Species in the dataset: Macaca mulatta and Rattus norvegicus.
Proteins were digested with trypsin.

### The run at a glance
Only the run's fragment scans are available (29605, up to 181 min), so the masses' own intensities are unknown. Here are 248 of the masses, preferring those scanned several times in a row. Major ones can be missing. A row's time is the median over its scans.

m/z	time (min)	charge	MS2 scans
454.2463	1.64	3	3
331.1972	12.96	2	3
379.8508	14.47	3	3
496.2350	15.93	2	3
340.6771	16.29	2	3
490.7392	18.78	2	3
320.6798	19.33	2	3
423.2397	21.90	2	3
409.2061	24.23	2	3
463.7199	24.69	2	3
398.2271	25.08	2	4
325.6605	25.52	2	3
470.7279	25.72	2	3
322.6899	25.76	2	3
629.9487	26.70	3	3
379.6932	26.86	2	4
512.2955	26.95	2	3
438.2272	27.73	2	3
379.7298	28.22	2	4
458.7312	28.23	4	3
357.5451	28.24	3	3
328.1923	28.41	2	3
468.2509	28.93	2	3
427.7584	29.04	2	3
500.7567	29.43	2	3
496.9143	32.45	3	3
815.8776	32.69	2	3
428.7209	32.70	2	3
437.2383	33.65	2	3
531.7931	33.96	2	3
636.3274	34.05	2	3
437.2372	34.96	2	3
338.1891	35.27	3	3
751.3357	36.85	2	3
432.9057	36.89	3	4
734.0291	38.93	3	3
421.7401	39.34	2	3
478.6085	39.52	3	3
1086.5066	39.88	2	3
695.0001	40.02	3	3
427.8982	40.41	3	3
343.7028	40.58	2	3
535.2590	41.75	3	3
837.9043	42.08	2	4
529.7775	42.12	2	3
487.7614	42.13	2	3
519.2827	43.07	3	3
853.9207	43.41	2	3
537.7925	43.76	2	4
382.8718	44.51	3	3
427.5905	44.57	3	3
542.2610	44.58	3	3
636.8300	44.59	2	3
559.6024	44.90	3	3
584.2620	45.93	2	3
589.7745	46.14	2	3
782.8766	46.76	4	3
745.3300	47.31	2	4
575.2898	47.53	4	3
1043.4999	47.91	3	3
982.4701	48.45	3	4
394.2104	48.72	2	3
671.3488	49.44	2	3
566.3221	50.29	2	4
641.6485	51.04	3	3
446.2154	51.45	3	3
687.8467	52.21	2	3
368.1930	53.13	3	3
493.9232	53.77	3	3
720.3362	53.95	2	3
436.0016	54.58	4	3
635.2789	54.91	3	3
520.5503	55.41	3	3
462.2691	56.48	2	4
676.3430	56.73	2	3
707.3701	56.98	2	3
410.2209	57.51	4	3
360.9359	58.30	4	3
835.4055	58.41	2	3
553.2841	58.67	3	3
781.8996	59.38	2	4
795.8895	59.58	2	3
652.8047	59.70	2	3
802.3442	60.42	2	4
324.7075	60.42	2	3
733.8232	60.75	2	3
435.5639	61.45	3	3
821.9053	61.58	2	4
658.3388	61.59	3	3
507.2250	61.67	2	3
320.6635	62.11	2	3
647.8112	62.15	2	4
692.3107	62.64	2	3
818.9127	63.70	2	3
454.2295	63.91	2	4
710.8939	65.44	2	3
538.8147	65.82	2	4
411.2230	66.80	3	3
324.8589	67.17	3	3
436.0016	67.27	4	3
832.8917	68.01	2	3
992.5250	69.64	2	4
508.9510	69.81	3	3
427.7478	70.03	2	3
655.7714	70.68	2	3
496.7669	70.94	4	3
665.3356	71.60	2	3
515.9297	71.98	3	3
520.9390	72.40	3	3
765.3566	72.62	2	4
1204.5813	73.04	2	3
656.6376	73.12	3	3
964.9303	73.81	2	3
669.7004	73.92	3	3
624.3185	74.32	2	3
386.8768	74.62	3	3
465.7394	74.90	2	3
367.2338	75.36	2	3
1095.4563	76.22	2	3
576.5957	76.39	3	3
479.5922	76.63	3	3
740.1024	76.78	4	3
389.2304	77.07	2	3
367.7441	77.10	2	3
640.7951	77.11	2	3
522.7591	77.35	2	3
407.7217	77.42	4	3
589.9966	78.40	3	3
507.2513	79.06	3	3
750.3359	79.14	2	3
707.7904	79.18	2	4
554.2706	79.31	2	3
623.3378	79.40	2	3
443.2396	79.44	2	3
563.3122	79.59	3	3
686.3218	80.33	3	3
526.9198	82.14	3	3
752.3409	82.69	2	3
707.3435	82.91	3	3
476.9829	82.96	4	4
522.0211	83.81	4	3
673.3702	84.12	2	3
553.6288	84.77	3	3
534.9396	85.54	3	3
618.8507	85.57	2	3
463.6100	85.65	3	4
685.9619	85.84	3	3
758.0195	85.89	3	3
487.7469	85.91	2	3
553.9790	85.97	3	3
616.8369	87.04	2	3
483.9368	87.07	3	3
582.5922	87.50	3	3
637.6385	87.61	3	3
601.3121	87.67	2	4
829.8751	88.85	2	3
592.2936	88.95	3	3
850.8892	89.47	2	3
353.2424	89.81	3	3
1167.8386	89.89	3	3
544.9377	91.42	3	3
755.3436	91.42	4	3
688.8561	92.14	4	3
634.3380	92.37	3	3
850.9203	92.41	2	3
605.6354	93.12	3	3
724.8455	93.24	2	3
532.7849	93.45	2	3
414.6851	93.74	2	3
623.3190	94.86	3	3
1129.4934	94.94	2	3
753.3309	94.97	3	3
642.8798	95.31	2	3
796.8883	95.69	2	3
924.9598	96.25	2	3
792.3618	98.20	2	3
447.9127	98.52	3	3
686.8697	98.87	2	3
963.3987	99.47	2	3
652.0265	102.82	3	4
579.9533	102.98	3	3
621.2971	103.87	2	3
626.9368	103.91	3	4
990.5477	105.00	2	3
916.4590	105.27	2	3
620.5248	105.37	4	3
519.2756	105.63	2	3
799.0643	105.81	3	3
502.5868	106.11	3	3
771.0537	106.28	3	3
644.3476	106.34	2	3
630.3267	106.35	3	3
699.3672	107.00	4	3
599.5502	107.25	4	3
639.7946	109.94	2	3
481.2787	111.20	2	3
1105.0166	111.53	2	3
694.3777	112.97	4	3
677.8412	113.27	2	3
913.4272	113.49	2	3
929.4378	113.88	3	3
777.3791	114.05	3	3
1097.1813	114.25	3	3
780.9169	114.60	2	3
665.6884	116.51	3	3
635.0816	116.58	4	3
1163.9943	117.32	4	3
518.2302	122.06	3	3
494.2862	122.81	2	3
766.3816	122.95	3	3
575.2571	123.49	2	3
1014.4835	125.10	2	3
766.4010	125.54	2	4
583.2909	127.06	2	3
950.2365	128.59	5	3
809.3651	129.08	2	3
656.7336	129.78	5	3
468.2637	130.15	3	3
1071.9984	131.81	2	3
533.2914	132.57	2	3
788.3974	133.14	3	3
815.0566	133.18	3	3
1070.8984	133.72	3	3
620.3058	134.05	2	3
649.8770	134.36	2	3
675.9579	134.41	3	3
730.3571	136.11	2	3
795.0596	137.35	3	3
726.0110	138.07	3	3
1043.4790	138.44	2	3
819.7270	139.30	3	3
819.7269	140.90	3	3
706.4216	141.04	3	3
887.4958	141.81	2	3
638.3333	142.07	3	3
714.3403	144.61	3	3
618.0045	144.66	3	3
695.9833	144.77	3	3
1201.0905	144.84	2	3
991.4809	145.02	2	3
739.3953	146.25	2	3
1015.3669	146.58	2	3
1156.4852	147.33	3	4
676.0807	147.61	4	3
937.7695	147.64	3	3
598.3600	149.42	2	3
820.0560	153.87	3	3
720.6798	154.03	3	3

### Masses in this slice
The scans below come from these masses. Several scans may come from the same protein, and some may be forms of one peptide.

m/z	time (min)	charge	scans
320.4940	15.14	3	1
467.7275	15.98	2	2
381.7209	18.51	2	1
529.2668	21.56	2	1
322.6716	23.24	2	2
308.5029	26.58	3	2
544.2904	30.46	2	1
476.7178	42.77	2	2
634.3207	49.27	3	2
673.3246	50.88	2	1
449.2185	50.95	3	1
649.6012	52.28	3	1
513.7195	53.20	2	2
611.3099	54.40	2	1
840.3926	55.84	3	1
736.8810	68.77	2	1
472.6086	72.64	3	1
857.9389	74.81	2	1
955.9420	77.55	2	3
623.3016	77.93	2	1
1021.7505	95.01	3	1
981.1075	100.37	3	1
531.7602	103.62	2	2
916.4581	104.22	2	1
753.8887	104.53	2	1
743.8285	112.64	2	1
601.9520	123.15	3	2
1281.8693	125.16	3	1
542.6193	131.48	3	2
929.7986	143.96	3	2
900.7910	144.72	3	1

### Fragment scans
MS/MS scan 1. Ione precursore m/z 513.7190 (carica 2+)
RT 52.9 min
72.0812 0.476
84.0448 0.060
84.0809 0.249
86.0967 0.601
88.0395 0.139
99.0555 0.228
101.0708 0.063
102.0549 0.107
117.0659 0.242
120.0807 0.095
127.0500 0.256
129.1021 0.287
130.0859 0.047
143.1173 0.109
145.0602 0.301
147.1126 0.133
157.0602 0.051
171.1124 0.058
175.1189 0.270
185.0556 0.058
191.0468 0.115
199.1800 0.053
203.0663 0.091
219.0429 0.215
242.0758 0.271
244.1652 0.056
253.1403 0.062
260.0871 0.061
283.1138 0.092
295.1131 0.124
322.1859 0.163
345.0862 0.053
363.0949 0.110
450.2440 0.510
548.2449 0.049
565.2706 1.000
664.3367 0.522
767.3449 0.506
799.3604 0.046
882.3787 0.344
Putative peptide: GSDCVDQFR (0.99)
Source protein: Mitochondrial intermembrane space import and assembly protein 40 (EGK_20377, G7NST1)
Annotation:
175.1189: y1
322.1859: y2
450.2440: y3
565.2706: y4
664.3367: y5
767.3449: y6
882.3787: y7
145.0602: b2
260.0871: b3
363.0949: b4
548.2449: y4-17
127.0500: b2-18
242.0758: b3-18
345.0862: b4-18
117.0659: a2
185.0556: SD-18 internal
191.0468: DC-28 internal
203.0663: SD internal
219.0429: DC internal
72.0812: V immonium
84.0448: Q-17 immonium
88.0395: D immonium
101.0708: Q immonium
120.0807: F immonium

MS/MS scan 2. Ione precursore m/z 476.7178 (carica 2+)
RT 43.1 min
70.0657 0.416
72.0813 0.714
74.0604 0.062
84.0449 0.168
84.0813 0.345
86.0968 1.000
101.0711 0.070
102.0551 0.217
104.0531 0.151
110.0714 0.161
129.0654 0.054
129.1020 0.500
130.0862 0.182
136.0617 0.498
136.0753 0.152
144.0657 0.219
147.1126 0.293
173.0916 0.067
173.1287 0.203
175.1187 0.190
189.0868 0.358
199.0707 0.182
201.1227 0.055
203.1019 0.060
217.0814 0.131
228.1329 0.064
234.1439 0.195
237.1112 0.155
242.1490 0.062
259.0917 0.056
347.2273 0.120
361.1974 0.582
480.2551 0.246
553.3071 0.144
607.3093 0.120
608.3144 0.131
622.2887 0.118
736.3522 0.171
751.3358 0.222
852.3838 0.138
Putative peptide: DTEEMLSK (0.99)
Source protein: Charged multivesicular body protein 4B (CHMP4B, H9FPW6)
Annotation:
147.1126: y1
234.1439: y2
347.2273: y3
607.3093: y5
736.3522: y6
217.0814: b2
129.1020: y1-18
130.0862: y1-17
199.0707: b2-18
189.0868: a2
74.0604: T immonium
84.0449: E-18 immonium
84.0813: K-17 immonium
86.0968: L/I immonium
102.0551: E immonium
104.0531: M immonium

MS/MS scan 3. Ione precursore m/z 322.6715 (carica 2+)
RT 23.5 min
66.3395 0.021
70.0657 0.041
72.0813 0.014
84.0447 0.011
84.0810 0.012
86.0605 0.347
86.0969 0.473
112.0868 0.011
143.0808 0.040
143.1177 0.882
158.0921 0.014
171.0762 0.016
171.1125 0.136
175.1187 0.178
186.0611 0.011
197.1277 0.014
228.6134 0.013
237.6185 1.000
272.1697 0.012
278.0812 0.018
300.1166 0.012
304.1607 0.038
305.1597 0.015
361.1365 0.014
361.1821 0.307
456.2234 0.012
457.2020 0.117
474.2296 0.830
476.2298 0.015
Putative peptide: AANPSGK (0.60)
Source protein: Death-inducer obliterator 1 (EGK_02200, G7N484), if the peptide is right
Annotation:
143.0808: b2
70.0657: P immonium
84.0810: K-17 immonium

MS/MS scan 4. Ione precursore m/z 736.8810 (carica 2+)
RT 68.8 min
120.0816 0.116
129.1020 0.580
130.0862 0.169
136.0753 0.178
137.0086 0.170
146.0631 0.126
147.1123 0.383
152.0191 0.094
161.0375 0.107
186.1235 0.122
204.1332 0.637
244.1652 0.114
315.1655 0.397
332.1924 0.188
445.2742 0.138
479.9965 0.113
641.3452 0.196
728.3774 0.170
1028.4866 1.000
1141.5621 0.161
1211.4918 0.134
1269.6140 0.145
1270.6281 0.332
Putative peptide: LRNWASGQDLQGK (0.99)
Source protein: NADH dehydrogenase [ubiquinone] 1 alpha subcomplex subunit 7 (EGK_10039, A0A8J8XV89)
Annotation:
147.1123: y1
204.1332: y2
332.1924: y3
445.2742: y4
641.3452: b5
728.3774: b6
1028.4866: b9
1141.5621: b10
1269.6140: b11
129.1020: y1-18
130.0862: y1-17
186.1235: y2-18
315.1655: y3-17

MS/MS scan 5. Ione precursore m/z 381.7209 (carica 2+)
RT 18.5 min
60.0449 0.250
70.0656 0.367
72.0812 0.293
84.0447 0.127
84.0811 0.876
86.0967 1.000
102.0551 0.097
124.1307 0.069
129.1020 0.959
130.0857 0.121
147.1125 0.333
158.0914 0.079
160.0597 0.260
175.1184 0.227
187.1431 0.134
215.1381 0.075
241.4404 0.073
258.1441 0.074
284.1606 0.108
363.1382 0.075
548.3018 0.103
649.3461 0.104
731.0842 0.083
Putative peptide: unknown

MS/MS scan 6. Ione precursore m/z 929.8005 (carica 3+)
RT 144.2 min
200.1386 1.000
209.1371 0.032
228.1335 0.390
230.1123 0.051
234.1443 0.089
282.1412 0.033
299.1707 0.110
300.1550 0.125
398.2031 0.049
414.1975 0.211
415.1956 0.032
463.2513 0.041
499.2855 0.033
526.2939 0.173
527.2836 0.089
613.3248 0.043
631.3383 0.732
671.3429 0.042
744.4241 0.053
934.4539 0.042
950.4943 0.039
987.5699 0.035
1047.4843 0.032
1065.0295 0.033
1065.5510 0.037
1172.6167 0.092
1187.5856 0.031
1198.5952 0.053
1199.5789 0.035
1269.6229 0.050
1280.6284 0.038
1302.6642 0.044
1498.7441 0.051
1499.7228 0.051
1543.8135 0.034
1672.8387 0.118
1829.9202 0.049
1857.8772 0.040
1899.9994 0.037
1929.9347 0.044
Putative peptide: NIADLMTQAGVEELEGENKIPATQKS selected as M+1 (0.95)
Source protein: Heat shock factor-binding protein 1 (HSBP1, F7GKB4)
Annotation:
234.1443: y2
463.2513: y4
631.3383: y6
744.4241: y7
1172.6167: y11
1543.8135: y14
1672.8387: y15
950.4943: y18^2
1065.0295: y20^2
228.1335: b2
299.1707: b3
414.1975: b4
527.2836: b5
613.3248: y6-18
282.1412: b3-17
200.1386: a2
499.2855: a5
230.1123: TQ internal
300.1550: IAD internal
398.2031: PATQ internal
526.2939: PATQK internal

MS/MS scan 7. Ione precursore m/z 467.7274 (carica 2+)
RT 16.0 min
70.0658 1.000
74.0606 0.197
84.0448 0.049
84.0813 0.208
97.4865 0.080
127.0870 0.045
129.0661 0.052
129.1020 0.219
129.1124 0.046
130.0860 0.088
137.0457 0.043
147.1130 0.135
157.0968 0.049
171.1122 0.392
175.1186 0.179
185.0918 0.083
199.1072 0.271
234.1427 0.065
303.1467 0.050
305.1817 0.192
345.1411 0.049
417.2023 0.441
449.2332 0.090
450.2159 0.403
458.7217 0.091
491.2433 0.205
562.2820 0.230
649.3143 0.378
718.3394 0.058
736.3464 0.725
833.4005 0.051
Putative peptide: TPSN[Deamidated]DGKSK (0.85)
Source protein: Mediator of RNA polymerase II transcription subunit 1 (MED1, A0A5F7ZA20)
Annotation:
147.1130: y1
234.1427: y2
649.3143: y6
736.3464: y7
833.4005: y8
417.2023: y8^2
199.1072: b2
129.1020: y1-18
130.0860: y1-17
718.3394: y7-18
74.0606: a1
171.1122: a2
458.7217: precursor-18^2
157.0968: PS-28 internal
185.0918: PS internal
70.0658: P immonium
84.0813: K-17 immonium

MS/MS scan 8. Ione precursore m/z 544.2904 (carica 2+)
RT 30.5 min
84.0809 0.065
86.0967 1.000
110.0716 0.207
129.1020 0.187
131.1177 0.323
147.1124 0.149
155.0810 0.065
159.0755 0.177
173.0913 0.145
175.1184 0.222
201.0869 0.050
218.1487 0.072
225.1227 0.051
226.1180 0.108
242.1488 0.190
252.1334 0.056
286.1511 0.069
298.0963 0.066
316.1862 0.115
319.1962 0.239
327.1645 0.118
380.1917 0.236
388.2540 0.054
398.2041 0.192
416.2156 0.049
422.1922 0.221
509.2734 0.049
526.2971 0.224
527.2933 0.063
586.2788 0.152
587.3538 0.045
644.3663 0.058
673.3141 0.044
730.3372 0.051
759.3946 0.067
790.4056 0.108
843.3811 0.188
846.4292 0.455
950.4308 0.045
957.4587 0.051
Putative peptide: IQSDGAQAAVK (0.99)
Source protein: Calcium/calmodulin-dependent protein kinase type IV (CAMK4, H9ER84)
Annotation:
147.1124: y1
388.2540: y4
587.3538: y6
644.3663: y7
759.3946: y8
846.4292: y9
242.1488: b2
129.1020: y1-18
957.4587: y10-17
225.1227: b2-17
84.0809: K-17 immonium
86.0967: L/I immonium

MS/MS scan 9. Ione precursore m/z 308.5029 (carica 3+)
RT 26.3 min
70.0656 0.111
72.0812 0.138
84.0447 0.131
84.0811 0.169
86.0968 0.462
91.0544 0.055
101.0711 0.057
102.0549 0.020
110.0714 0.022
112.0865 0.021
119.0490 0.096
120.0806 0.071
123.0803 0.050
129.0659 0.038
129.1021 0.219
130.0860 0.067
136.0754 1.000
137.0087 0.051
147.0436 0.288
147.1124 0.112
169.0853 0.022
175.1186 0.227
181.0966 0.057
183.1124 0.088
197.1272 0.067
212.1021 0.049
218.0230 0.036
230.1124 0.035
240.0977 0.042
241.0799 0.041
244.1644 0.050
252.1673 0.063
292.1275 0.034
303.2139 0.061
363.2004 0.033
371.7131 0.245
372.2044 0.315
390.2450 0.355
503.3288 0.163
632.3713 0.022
Putative peptide: YQEISKR (0.99)
Source protein: NADH dehydrogenase [ubiquinone] 1 alpha subcomplex subunit 7 (EGK_10039, A0A8J8XV89)
Annotation:
175.1186: y1
303.2139: y2
390.2450: y3
503.3288: y4
252.1673: y4^2
632.3713: y5
292.1275: b2
371.7131: y6-18^2
372.2044: y6-17^2
84.0447: E-18 immonium
84.0811: K-17 immonium
86.0968: L/I immonium
101.0711: Q immonium
102.0549: E immonium
112.0865: R-17 immonium
136.0754: Y immonium

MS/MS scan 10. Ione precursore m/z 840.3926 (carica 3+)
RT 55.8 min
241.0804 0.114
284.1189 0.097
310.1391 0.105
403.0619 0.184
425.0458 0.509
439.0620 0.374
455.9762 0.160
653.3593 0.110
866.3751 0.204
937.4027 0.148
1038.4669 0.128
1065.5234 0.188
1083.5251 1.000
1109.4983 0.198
Putative peptide: KPAEQVEETAPTEATATKEEEGSS (0.90)
Source protein: Mitochondrial intermembrane space import and assembly protein 40 (EGK_20377, G7NST1)
Annotation:
866.3751: y8
937.4027: y9
1038.4669: y10
1109.4983: y11
653.3593: b6
1083.5251: b10
1065.5234: b10-18

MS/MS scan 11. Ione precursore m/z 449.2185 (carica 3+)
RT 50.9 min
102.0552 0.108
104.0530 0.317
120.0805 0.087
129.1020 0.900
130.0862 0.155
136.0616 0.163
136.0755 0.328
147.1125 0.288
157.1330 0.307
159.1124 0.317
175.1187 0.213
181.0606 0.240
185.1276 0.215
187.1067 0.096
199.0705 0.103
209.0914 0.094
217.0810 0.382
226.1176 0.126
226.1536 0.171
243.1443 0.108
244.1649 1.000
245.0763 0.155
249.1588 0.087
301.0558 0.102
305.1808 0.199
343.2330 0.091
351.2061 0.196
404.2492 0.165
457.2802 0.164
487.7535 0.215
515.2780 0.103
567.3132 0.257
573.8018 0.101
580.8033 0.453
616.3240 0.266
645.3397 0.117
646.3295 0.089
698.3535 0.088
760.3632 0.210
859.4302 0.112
Putative peptide: DENKVDGMNVPK (0.99)
Source protein: Eukaryotic translation initiation factor 4B (EIF4B, I0FPS4)
Annotation:
147.1125: y1
244.1649: y2
343.2330: y3
457.2802: y4
645.3397: y6
760.3632: y7
859.4302: y8
245.0763: b2
129.1020: y1-18
130.0862: y1-17
226.1536: y2-18
217.0810: a2
102.0552: E immonium
104.0530: M immonium

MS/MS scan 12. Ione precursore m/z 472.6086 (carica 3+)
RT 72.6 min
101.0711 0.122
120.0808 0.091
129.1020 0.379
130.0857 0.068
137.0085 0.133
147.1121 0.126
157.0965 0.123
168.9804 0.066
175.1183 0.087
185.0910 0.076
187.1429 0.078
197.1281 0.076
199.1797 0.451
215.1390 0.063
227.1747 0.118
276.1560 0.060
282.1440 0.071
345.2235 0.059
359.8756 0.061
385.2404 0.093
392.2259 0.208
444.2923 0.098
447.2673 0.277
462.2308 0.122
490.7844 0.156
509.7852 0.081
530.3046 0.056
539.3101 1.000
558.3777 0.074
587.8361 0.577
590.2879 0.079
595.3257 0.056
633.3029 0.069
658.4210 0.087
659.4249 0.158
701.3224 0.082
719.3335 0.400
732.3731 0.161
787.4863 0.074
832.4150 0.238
Putative peptide: unassigned

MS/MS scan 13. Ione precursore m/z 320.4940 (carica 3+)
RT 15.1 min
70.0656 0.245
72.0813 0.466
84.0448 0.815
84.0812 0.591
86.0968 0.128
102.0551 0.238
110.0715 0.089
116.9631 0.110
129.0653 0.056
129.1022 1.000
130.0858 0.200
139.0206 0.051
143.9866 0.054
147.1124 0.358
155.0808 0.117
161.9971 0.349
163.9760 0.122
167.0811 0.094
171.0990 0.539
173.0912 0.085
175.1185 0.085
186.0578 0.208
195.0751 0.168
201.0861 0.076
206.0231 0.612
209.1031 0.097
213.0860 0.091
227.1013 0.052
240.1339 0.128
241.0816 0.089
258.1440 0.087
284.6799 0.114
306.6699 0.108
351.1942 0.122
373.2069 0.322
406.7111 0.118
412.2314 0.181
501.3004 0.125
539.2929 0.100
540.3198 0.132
Putative peptide: EEAEKPEK (0.99)
Source protein: Glucosidase 2 subunit beta (PRKCSH, F7C6C6)
Annotation:
147.1124: y1
373.2069: y3
501.3004: y4
351.1942: y6^2
129.1022: y1-18
130.0858: y1-17
258.1440: y2-18
306.6699: y5-18^2
406.7111: y7-18^2
241.0816: b2-18
102.0551: a1
70.0656: P immonium
84.0448: E-18 immonium
84.0812: K-17 immonium

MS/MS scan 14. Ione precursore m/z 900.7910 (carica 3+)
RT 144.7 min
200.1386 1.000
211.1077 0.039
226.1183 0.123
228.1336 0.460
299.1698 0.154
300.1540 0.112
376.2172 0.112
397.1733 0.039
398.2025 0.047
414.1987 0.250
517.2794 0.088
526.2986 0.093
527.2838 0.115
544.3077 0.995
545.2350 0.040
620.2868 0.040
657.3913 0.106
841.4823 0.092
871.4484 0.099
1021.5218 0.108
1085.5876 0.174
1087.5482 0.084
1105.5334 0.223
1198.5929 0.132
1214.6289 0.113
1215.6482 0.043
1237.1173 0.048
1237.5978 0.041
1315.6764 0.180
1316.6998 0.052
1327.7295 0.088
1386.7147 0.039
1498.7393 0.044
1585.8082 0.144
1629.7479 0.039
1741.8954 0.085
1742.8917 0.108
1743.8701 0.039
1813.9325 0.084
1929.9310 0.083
Putative peptide: NIADLMTQAGVEELEGENKIPATQK selected as M+1 (0.99)
Source protein: Heat shock factor-binding protein 1 (HSBP1, F7GKB4)
Annotation:
376.2172: y3
544.3077: y5
657.3913: y6
1085.5876: y10
1214.6289: y11
1327.7295: y12
1585.8082: y14
1741.8954: y16
871.4484: y16^2
1021.5218: y19^2
228.1336: b2
299.1698: b3
414.1987: b4
527.2838: b5
526.2986: y5-18
211.1077: b2-17
397.1733: b4-17
200.1386: a2
300.1540: IAD internal
398.2025: PATQ internal
1742.8917: y16+i

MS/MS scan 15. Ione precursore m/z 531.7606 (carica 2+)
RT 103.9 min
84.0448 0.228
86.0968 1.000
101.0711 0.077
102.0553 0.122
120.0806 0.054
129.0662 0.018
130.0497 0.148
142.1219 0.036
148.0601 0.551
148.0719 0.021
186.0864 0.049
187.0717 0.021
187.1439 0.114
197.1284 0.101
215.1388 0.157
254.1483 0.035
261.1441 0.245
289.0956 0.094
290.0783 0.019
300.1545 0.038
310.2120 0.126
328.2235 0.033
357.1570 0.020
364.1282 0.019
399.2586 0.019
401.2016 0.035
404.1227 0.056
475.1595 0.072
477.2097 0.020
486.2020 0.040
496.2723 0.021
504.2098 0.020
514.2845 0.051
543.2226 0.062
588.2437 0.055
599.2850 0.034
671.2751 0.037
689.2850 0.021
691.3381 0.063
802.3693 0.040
Putative peptide: TLELGQC[Carbamidomethyl]LE (0.95)
Source protein: KH-like RNA-binding domain-containing protein (Dppa5al1, A0ABK0LVI1, Rattus norvegicus)
Annotation:
148.0601: y1
261.1441: y2
215.1388: b2
514.2845: b5
802.3693: b7
130.0497: y1-18
588.2437: y5-18
197.1284: b2-18
496.2723: b5-18
187.1439: a2
186.0864: GQ internal
289.0956: QC[Carbamidomethyl] internal
300.1545: ELG internal
84.0448: E-18 immonium
86.0968: L/I immonium
101.0711: Q immonium
102.0553: E immonium

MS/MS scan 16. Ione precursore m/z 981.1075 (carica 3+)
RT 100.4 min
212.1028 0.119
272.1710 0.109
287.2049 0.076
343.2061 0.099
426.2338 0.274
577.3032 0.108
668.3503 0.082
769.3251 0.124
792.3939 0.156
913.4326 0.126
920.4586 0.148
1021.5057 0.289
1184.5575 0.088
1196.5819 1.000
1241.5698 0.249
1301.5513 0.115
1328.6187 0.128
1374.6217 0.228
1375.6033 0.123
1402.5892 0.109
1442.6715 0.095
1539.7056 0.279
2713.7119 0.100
Putative peptide: GGYDGYRPSFSNTPNSGYTQSQFSAPR (0.99)
Source protein: Caprin-1 isoform 1 (CAPRIN1, H9ELV1)
Annotation:
272.1710: y2
343.2061: y3
577.3032: y5
792.3939: y7
920.4586: y8
1021.5057: y9
1184.5575: y10
1241.5698: y11
1328.6187: y12
1442.6715: y13
1539.7056: y14
769.3251: b7
1301.5513: b12
1402.5892: b13
1375.6033: b26-17^2
212.1028: PN internal

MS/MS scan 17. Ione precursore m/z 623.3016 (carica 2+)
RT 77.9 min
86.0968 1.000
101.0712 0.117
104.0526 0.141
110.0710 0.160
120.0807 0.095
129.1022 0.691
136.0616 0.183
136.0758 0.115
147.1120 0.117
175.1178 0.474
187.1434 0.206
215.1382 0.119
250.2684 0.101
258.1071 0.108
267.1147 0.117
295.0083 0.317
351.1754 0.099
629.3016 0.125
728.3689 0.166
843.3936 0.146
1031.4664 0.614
Putative peptide: ITGMDVYYQR (0.99)
Source protein: Low-density lipoprotein receptor-related protein 1B (LRP1B, F6YL51)
Annotation:
175.1178: y1
629.3016: y4
728.3689: y5
843.3936: y6
1031.4664: y8
215.1382: b2
187.1434: a2
86.0968: L/I immonium
101.0712: Q immonium
104.0526: M immonium
136.0758: Y immonium

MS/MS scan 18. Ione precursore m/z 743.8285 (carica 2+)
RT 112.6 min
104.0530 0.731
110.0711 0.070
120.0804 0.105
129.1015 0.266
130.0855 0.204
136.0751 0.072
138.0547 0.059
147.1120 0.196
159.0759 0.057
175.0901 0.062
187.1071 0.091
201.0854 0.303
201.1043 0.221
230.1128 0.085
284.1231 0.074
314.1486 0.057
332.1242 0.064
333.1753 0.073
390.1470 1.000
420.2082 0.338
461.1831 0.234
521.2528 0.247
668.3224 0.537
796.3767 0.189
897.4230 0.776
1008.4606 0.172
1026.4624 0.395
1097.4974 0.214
Putative peptide: [Gln->pyro-Glu]-QFMAETQFTSGEK (0.99)
Source protein: Caprin-1 isoform 1 (CAPRIN1, H9ELV1)
Annotation:
147.1120: y1
333.1753: y3
420.2082: y4
521.2528: y5
668.3224: y6
796.3767: y7
897.4230: y8
1026.4624: y9
1097.4974: y10
390.1470: b3
461.1831: b4
129.1015: y1-18
130.0855: y1-17
1008.4606: y9-18
201.0854: AE internal
230.1128: TQ internal
332.1242: MAE internal
104.0530: M immonium
120.0804: F immonium

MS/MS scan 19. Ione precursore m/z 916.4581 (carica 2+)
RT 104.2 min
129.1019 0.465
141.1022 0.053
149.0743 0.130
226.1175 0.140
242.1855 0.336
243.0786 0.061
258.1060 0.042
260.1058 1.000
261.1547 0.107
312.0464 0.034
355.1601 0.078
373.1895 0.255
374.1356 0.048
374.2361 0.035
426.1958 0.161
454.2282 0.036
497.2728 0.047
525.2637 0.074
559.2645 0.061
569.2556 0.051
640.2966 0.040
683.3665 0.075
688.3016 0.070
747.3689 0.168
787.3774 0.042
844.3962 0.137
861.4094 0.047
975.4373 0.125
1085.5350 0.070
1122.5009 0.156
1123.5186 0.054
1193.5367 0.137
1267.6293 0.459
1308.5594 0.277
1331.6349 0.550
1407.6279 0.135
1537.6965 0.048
Putative peptide: MQLKPMEINPEM[Oxidation]LNK (0.99)
Source protein: Ubiquitin carboxyl-terminal hydrolase (UCHL1, A0A1D5RBB0)
Annotation:
261.1547: y2
374.2361: y3
747.3689: y6
861.4094: y7
1331.6349: y11
260.1058: b2
373.1895: b3
1085.5350: b9
129.1019: y1-18
683.3665: y6-64
1267.6293: y11-64
243.0786: b2-17
242.1855: LK internal
374.1356: PEM[Oxidation] internal
454.2282: EINP internal
Probably mixed in: APQEVDAFMGVESGHMK (2+), giving b4 426.1958, b5 525.2637, y5 559.2645, y6 688.3016, y7 787.3774, y8 844.3962, y9 975.4373, y10 1122.5009, y11 1193.5367, y12 1308.5594, y13 1407.6279

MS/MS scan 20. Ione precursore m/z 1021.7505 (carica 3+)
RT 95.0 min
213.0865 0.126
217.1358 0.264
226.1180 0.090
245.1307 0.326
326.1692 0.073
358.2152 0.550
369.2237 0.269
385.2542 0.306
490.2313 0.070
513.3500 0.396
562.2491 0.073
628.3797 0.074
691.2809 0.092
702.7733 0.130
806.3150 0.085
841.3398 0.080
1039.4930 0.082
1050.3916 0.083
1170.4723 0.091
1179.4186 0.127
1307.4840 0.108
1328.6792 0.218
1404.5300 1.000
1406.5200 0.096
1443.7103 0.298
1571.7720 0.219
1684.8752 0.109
Putative peptide: AMQEC[Carbamidomethyl]MQKYPDLYPQEDEDEEEER selected as M+1 (0.90)
Source protein: Mitochondrial intermembrane space import and assembly protein 40 (EGK_20377, G7NST1)
Annotation:
562.2491: y4
691.2809: y5
806.3150: y6
1050.3916: y8
1179.4186: y9
1307.4840: y10
1404.5300: y11
702.7733: y11^2
1170.4723: b9
326.1692: PDL internal

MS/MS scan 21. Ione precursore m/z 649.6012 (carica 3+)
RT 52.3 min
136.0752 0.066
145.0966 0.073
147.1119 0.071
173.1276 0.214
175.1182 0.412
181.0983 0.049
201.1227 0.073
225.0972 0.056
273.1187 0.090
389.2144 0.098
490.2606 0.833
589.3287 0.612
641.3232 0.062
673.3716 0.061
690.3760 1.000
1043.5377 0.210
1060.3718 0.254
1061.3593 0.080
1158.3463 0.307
Putative peptide: TAKDS[Phospho]DDDDDVTVTVDR (0.55); alternatively T[Phospho]AKDSDDDDDVTVTVDR (0.35)
Source protein: Syntaxin-1A (Stx1a, P32851, Rattus norvegicus)
Annotation for the first candidate:
175.1182: y1
389.2144: y3
490.2606: y4
589.3287: y5
690.3760: y6
1158.3463: b10
273.1187: y2-17
1060.3718: b10-98
145.0966: a2
173.1276: VT-28 internal
201.1227: VT internal

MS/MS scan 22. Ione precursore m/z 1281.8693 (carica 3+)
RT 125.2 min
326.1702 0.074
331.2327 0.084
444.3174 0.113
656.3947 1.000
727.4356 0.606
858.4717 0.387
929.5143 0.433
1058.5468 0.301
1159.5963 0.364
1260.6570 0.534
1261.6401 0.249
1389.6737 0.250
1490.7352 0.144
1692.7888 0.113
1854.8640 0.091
Putative peptide: IDEPSTPYHSMMGDDEDAC[Carbamidomethyl]SDTETTEAMAPDILAK (0.90)
Source protein: Protein phosphatase 1 regulatory inhibitor subunit 2 (PPP1R2, F6T1H7)
Annotation:
331.2327: y3
444.3174: y4
656.3947: y6
727.4356: y7
858.4717: y8
929.5143: y9
1058.5468: y10
1159.5963: y11
1260.6570: y12
1389.6737: y13
1490.7352: y14
1692.7888: y16
326.1702: PDI internal

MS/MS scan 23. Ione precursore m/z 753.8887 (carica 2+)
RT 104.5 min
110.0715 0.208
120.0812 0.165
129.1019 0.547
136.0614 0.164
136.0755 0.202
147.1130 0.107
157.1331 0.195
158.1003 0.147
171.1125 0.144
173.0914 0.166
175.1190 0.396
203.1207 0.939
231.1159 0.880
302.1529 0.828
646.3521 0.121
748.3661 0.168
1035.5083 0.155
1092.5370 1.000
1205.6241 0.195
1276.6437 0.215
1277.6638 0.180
Putative peptide: MVALGSSLEETEIK (0.90)
Source protein: Myosin phosphatase Rho-interacting protein (MPRIP, A0A1D5R762)
Annotation:
147.1130: y1
748.3661: y6
1035.5083: y9
1092.5370: y10
1205.6241: y11
1276.6437: y12
231.1159: b2
302.1529: b3
129.1019: y1-18
203.1207: a2
171.1125: VA internal

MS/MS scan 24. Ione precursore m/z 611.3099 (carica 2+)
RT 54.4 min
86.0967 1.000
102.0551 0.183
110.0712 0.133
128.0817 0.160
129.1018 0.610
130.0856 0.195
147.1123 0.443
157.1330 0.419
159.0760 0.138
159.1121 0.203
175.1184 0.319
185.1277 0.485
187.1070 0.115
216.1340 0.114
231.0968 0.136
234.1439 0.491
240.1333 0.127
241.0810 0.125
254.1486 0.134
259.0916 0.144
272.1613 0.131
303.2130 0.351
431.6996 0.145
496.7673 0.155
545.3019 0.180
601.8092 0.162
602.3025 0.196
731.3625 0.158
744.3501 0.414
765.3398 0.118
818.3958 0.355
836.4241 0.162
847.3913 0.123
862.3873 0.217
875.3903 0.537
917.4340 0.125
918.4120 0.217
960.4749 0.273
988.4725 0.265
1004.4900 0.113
Putative peptide: LRDTEEMLSK (0.90)
Source protein: Charged multivesicular body protein 4B (CHMP4B, H9FPW6)
Annotation:
147.1123: y1
234.1439: y2
744.3501: b6
875.3903: b7
988.4725: b8
129.1018: y1-18
130.0856: y1-17
216.1340: y2-18
847.3913: a7
960.4749: a8
602.3025: precursor-18^2
86.0967: L/I immonium
102.0551: E immonium

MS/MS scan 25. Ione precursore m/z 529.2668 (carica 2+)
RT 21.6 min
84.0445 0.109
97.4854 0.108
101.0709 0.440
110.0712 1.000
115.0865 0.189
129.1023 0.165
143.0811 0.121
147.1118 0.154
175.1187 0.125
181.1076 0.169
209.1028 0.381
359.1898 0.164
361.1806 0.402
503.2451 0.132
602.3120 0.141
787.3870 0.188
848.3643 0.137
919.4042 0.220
Putative peptide: AAQGQVGSPDK (0.99)
Source protein: SRC kinase signaling inhibitor 1 (SRCIN1, F7AKD9)
Annotation:
147.1118: y1
359.1898: y3
503.2451: y5
602.3120: y6
787.3870: y8
143.0811: b2
129.1023: y1-18
115.0865: a2
84.0445: Q-17 immonium
101.0709: Q immonium

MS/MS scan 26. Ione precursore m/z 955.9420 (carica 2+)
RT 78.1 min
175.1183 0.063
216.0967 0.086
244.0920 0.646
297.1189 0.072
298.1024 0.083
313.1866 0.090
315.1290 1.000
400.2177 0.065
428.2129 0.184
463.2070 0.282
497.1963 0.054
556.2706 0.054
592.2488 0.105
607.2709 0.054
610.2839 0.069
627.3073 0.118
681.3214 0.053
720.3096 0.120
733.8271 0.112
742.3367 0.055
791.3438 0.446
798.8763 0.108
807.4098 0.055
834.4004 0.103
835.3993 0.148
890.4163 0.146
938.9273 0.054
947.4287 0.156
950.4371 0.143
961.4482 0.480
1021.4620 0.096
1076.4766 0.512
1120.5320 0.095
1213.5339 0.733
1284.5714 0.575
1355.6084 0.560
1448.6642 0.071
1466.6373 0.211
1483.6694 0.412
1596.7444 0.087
Putative peptide: NEAIQAAHDAVAQEGQCR (0.99)
Source protein: Ubiquitin carboxyl-terminal hydrolase (UCHL1, A0A1D5RBB0)
Annotation:
175.1183: y1
463.2070: y4
592.2488: y5
720.3096: y6
791.3438: y7
890.4163: y8
961.4482: y9
1076.4766: y10
1213.5339: y11
607.2709: y11^2
1284.5714: y12
1355.6084: y13
1483.6694: y14
742.3367: y14^2
1596.7444: y15
798.8763: y15^2
834.4004: y16^2
244.0920: b2
315.1290: b3
428.2129: b4
556.2706: b5
627.3073: b6
835.3993: b8
950.4371: b9
1021.4620: b10
1120.5320: b11
1448.6642: b14
1466.6373: y14-17
733.8271: y14-17^2
297.1189: b3-18
298.1024: b3-17
610.2839: b6-17
681.3214: b7-17
216.0967: a2
400.2177: a4
807.4098: a8
947.4287: precursor-17^2
313.1866: AIQ internal

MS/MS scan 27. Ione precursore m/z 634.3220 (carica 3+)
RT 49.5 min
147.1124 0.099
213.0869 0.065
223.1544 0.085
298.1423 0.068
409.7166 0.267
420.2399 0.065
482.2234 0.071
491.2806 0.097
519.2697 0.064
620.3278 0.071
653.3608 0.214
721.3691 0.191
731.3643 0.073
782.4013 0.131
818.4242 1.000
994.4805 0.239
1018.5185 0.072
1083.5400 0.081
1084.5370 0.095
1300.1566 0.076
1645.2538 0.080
Compared with scan 10, the neutral mass is about 618.21 Da lighter. The peaks in common include scan 10's b6 and b10. Moved by the same mass: that scan's y11 to 491.2806 (y5 here).
Putative peptide: KPAEQVEETAPTEATATK (0.90)
Source protein: Mitochondrial intermembrane space import and assembly protein 40 (EGK_20377, G7NST1)
Annotation:
147.1124: y1
420.2399: y4
491.2806: y5
620.3278: y6
721.3691: y7
818.4242: y8
409.7166: y8^2
653.3608: b6
782.4013: b7
1083.5400: b10
994.4805: b9-18
1084.5370: b10+i

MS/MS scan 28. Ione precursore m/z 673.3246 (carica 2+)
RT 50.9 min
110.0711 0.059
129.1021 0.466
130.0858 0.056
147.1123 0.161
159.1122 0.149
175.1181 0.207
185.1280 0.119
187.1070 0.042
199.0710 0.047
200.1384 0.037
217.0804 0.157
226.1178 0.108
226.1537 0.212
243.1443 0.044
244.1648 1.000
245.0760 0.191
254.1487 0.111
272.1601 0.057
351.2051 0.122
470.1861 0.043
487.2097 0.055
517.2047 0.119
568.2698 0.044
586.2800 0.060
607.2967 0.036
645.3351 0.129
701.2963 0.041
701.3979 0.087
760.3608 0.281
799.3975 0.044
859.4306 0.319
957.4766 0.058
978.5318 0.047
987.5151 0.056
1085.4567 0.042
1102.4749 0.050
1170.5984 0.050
The same neutral mass as scan 11, at another charge and at about the same time. The peaks in common include scan 11's b2, y1, y2, y6, y7 and y8.
Putative peptide: DENKVDGMNVPK (0.99)
Source protein: Eukaryotic translation initiation factor 4B (EIF4B, I0FPS4)
Annotation:
147.1123: y1
244.1648: y2
645.3351: y6
760.3608: y7
859.4306: y8
987.5151: y9
245.0760: b2
487.2097: b4
586.2800: b5
701.2963: b6
1102.4749: b10
129.1021: y1-18
130.0858: y1-17
226.1537: y2-18
607.2967: y11-17^2
470.1861: b4-17
568.2698: b5-18
1085.4567: b10-17
217.0804: a2
243.1443: NK internal

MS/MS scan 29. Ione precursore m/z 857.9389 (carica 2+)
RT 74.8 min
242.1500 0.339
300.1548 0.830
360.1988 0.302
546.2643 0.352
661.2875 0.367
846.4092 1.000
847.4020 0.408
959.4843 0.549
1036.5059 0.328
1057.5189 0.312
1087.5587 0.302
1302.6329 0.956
Putative peptide: IADLSQQLGASEQAQR (0.90)
Source protein: Myosin phosphatase Rho-interacting protein (MPRIP, A0A1D5R762)
Annotation:
846.4092: y8
959.4843: y9
1087.5587: y10
1302.6329: y12
300.1548: b3
242.1500: QL internal

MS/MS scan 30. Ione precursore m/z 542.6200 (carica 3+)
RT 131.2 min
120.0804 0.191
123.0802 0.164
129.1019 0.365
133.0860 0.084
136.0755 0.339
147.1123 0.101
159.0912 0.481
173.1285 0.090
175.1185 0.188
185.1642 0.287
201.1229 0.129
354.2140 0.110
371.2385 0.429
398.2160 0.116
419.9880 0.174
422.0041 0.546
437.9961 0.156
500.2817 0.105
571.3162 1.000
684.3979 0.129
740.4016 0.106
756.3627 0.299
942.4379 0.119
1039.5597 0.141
Putative peptide: FHLATADWIAEPVR (0.99)
Source protein: Large ribosomal subunit protein mL62 (LOC706710, G7NGN4)
Annotation:
175.1185: y1
371.2385: y3
500.2817: y4
571.3162: y5
684.3979: y6
398.2160: b3
756.3627: b7
942.4379: b8
354.2140: y3-17
120.0804: F immonium
159.0912: W immonium

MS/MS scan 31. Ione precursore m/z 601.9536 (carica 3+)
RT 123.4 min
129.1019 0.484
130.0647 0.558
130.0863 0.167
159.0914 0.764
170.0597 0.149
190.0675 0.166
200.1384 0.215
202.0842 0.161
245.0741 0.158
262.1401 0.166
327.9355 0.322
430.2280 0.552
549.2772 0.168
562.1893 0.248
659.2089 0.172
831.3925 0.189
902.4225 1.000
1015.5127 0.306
Putative peptide: WDEMNILATYHPADK (0.90)
Source protein: Protein phosphatase 1 regulatory inhibitor subunit 2 (PPP1R2, F6T1H7)
Annotation:
262.1401: y2
430.2280: y4
831.3925: y7
1015.5127: y9
562.1893: b4
902.4225: b7
129.1019: y1-18
130.0863: y1-17
549.2772: y5-18
659.2089: b5-17
245.0741: DE internal
159.0914: W immonium

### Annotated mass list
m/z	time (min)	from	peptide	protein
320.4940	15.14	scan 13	EEAEKPEK	PRKCSH
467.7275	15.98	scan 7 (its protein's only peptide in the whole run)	TPSN[Deamidated]DGKSK	MED1 (rests on one peptide)
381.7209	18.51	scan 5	unassigned	-
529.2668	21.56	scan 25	AAQGQVGSPDK	SRCIN1
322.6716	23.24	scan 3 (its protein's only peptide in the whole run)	AANPSGK (uncertain)	Death-inducer obliterator 1 (G7N484), if the peptide is right (rests on one peptide)
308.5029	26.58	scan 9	YQEISKR	NADH dehydrogenase [ubiquinone] 1 alpha subcomplex subunit 7 (A0A8J8XV89)
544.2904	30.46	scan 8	IQSDGAQAAVK	CAMK4
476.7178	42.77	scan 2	DTEEMLSK	CHMP4B
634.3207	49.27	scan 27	KPAEQVEETAPTEATATK	Mitochondrial intermembrane space import and assembly protein 40 (G7NST1)
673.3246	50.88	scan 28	DENKVDGMNVPK	EIF4B
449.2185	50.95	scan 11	DENKVDGMNVPK	EIF4B
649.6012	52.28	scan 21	TAKDS[Phospho]DDDDDVTVTVDR (site uncertain)	Stx1a
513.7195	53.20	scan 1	GSDCVDQFR	Mitochondrial intermembrane space import and assembly protein 40 (G7NST1)
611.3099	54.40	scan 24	LRDTEEMLSK	CHMP4B
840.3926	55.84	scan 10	KPAEQVEETAPTEATATKEEEGSS	Mitochondrial intermembrane space import and assembly protein 40 (G7NST1)
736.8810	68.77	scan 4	LRNWASGQDLQGK	NADH dehydrogenase [ubiquinone] 1 alpha subcomplex subunit 7 (A0A8J8XV89)
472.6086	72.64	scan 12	unassigned	-
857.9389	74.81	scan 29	IADLSQQLGASEQAQR	MPRIP
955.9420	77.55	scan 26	NEAIQAAHDAVAQEGQCR	UCHL1
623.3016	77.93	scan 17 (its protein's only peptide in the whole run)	ITGMDVYYQR	LRP1B (rests on one peptide)
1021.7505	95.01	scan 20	AMQEC[Carbamidomethyl]MQKYPDLYPQEDEDEEEER selected as M+1	Mitochondrial intermembrane space import and assembly protein 40 (G7NST1)
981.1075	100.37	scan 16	GGYDGYRPSFSNTPNSGYTQSQFSAPR	CAPRIN1
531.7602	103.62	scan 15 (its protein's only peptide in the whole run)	TLELGQC[Carbamidomethyl]LE	Dppa5al1 (rests on one peptide)
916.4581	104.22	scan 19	MQLKPMEINPEM[Oxidation]LNK	UCHL1
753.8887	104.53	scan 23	MVALGSSLEETEIK	MPRIP
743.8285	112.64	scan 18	[Gln->pyro-Glu]-QFMAETQFTSGEK	CAPRIN1
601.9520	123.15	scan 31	WDEMNILATYHPADK	PPP1R2
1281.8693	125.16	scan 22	IDEPSTPYHSMMGDDEDAC[Carbamidomethyl]SDTETTEAMAPDILAK	PPP1R2
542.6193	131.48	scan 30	FHLATADWIAEPVR	Large ribosomal subunit protein mL62 (G7NGN4)
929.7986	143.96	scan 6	NIADLMTQAGVEELEGENKIPATQKS selected as M+1	HSBP1
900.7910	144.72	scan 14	NIADLMTQAGVEELEGENKIPATQK selected as M+1	HSBP1

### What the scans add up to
- Scans 1, 10, 20 and 27: 4 peptides of Mitochondrial intermembrane space import and assembly protein 40 (EGK_20377, G7NST1). These scans cover residues 84-116 and 119-142 of its 142 residues.
- Scans 2 and 24: 2 peptides of Charged multivesicular body protein 4B (CHMP4B, H9FPW6). These scans cover residues 29-38 of its 224 residues.
- Scans 4 and 9: 2 peptides of NADH dehydrogenase [ubiquinone] 1 alpha subcomplex subunit 7 (EGK_10039, A0A8J8XV89). These scans cover residues 11-23 and 28-34 of its 113 residues.
- Scans 6 and 14: 2 peptides of Heat shock factor-binding protein 1 (HSBP1, F7GKB4). These scans cover residues 51-76 of its 76 residues.
- Scans 16 and 18: 2 peptides of Caprin-1 isoform 1 (CAPRIN1, H9ELV1). These scans cover residues 298-310 and 634-660 of its 709 residues.
- Scans 19 and 26: 2 peptides of Ubiquitin carboxyl-terminal hydrolase (UCHL1, A0A1D5RBB0). These scans cover residues 121-135 and 256-273 of its 343 residues.
- Scans 22 and 31: 2 peptides of Protein phosphatase 1 regulatory inhibitor subunit 2 (PPP1R2, F6T1H7). These scans cover residues 47-61 and 68-102 of its 205 residues.
- Scans 23 and 29: 2 peptides of Myosin phosphatase Rho-interacting protein (MPRIP, A0A1D5R762). These scans cover residues 882-897 and 1080-1093 of its 2310 residues.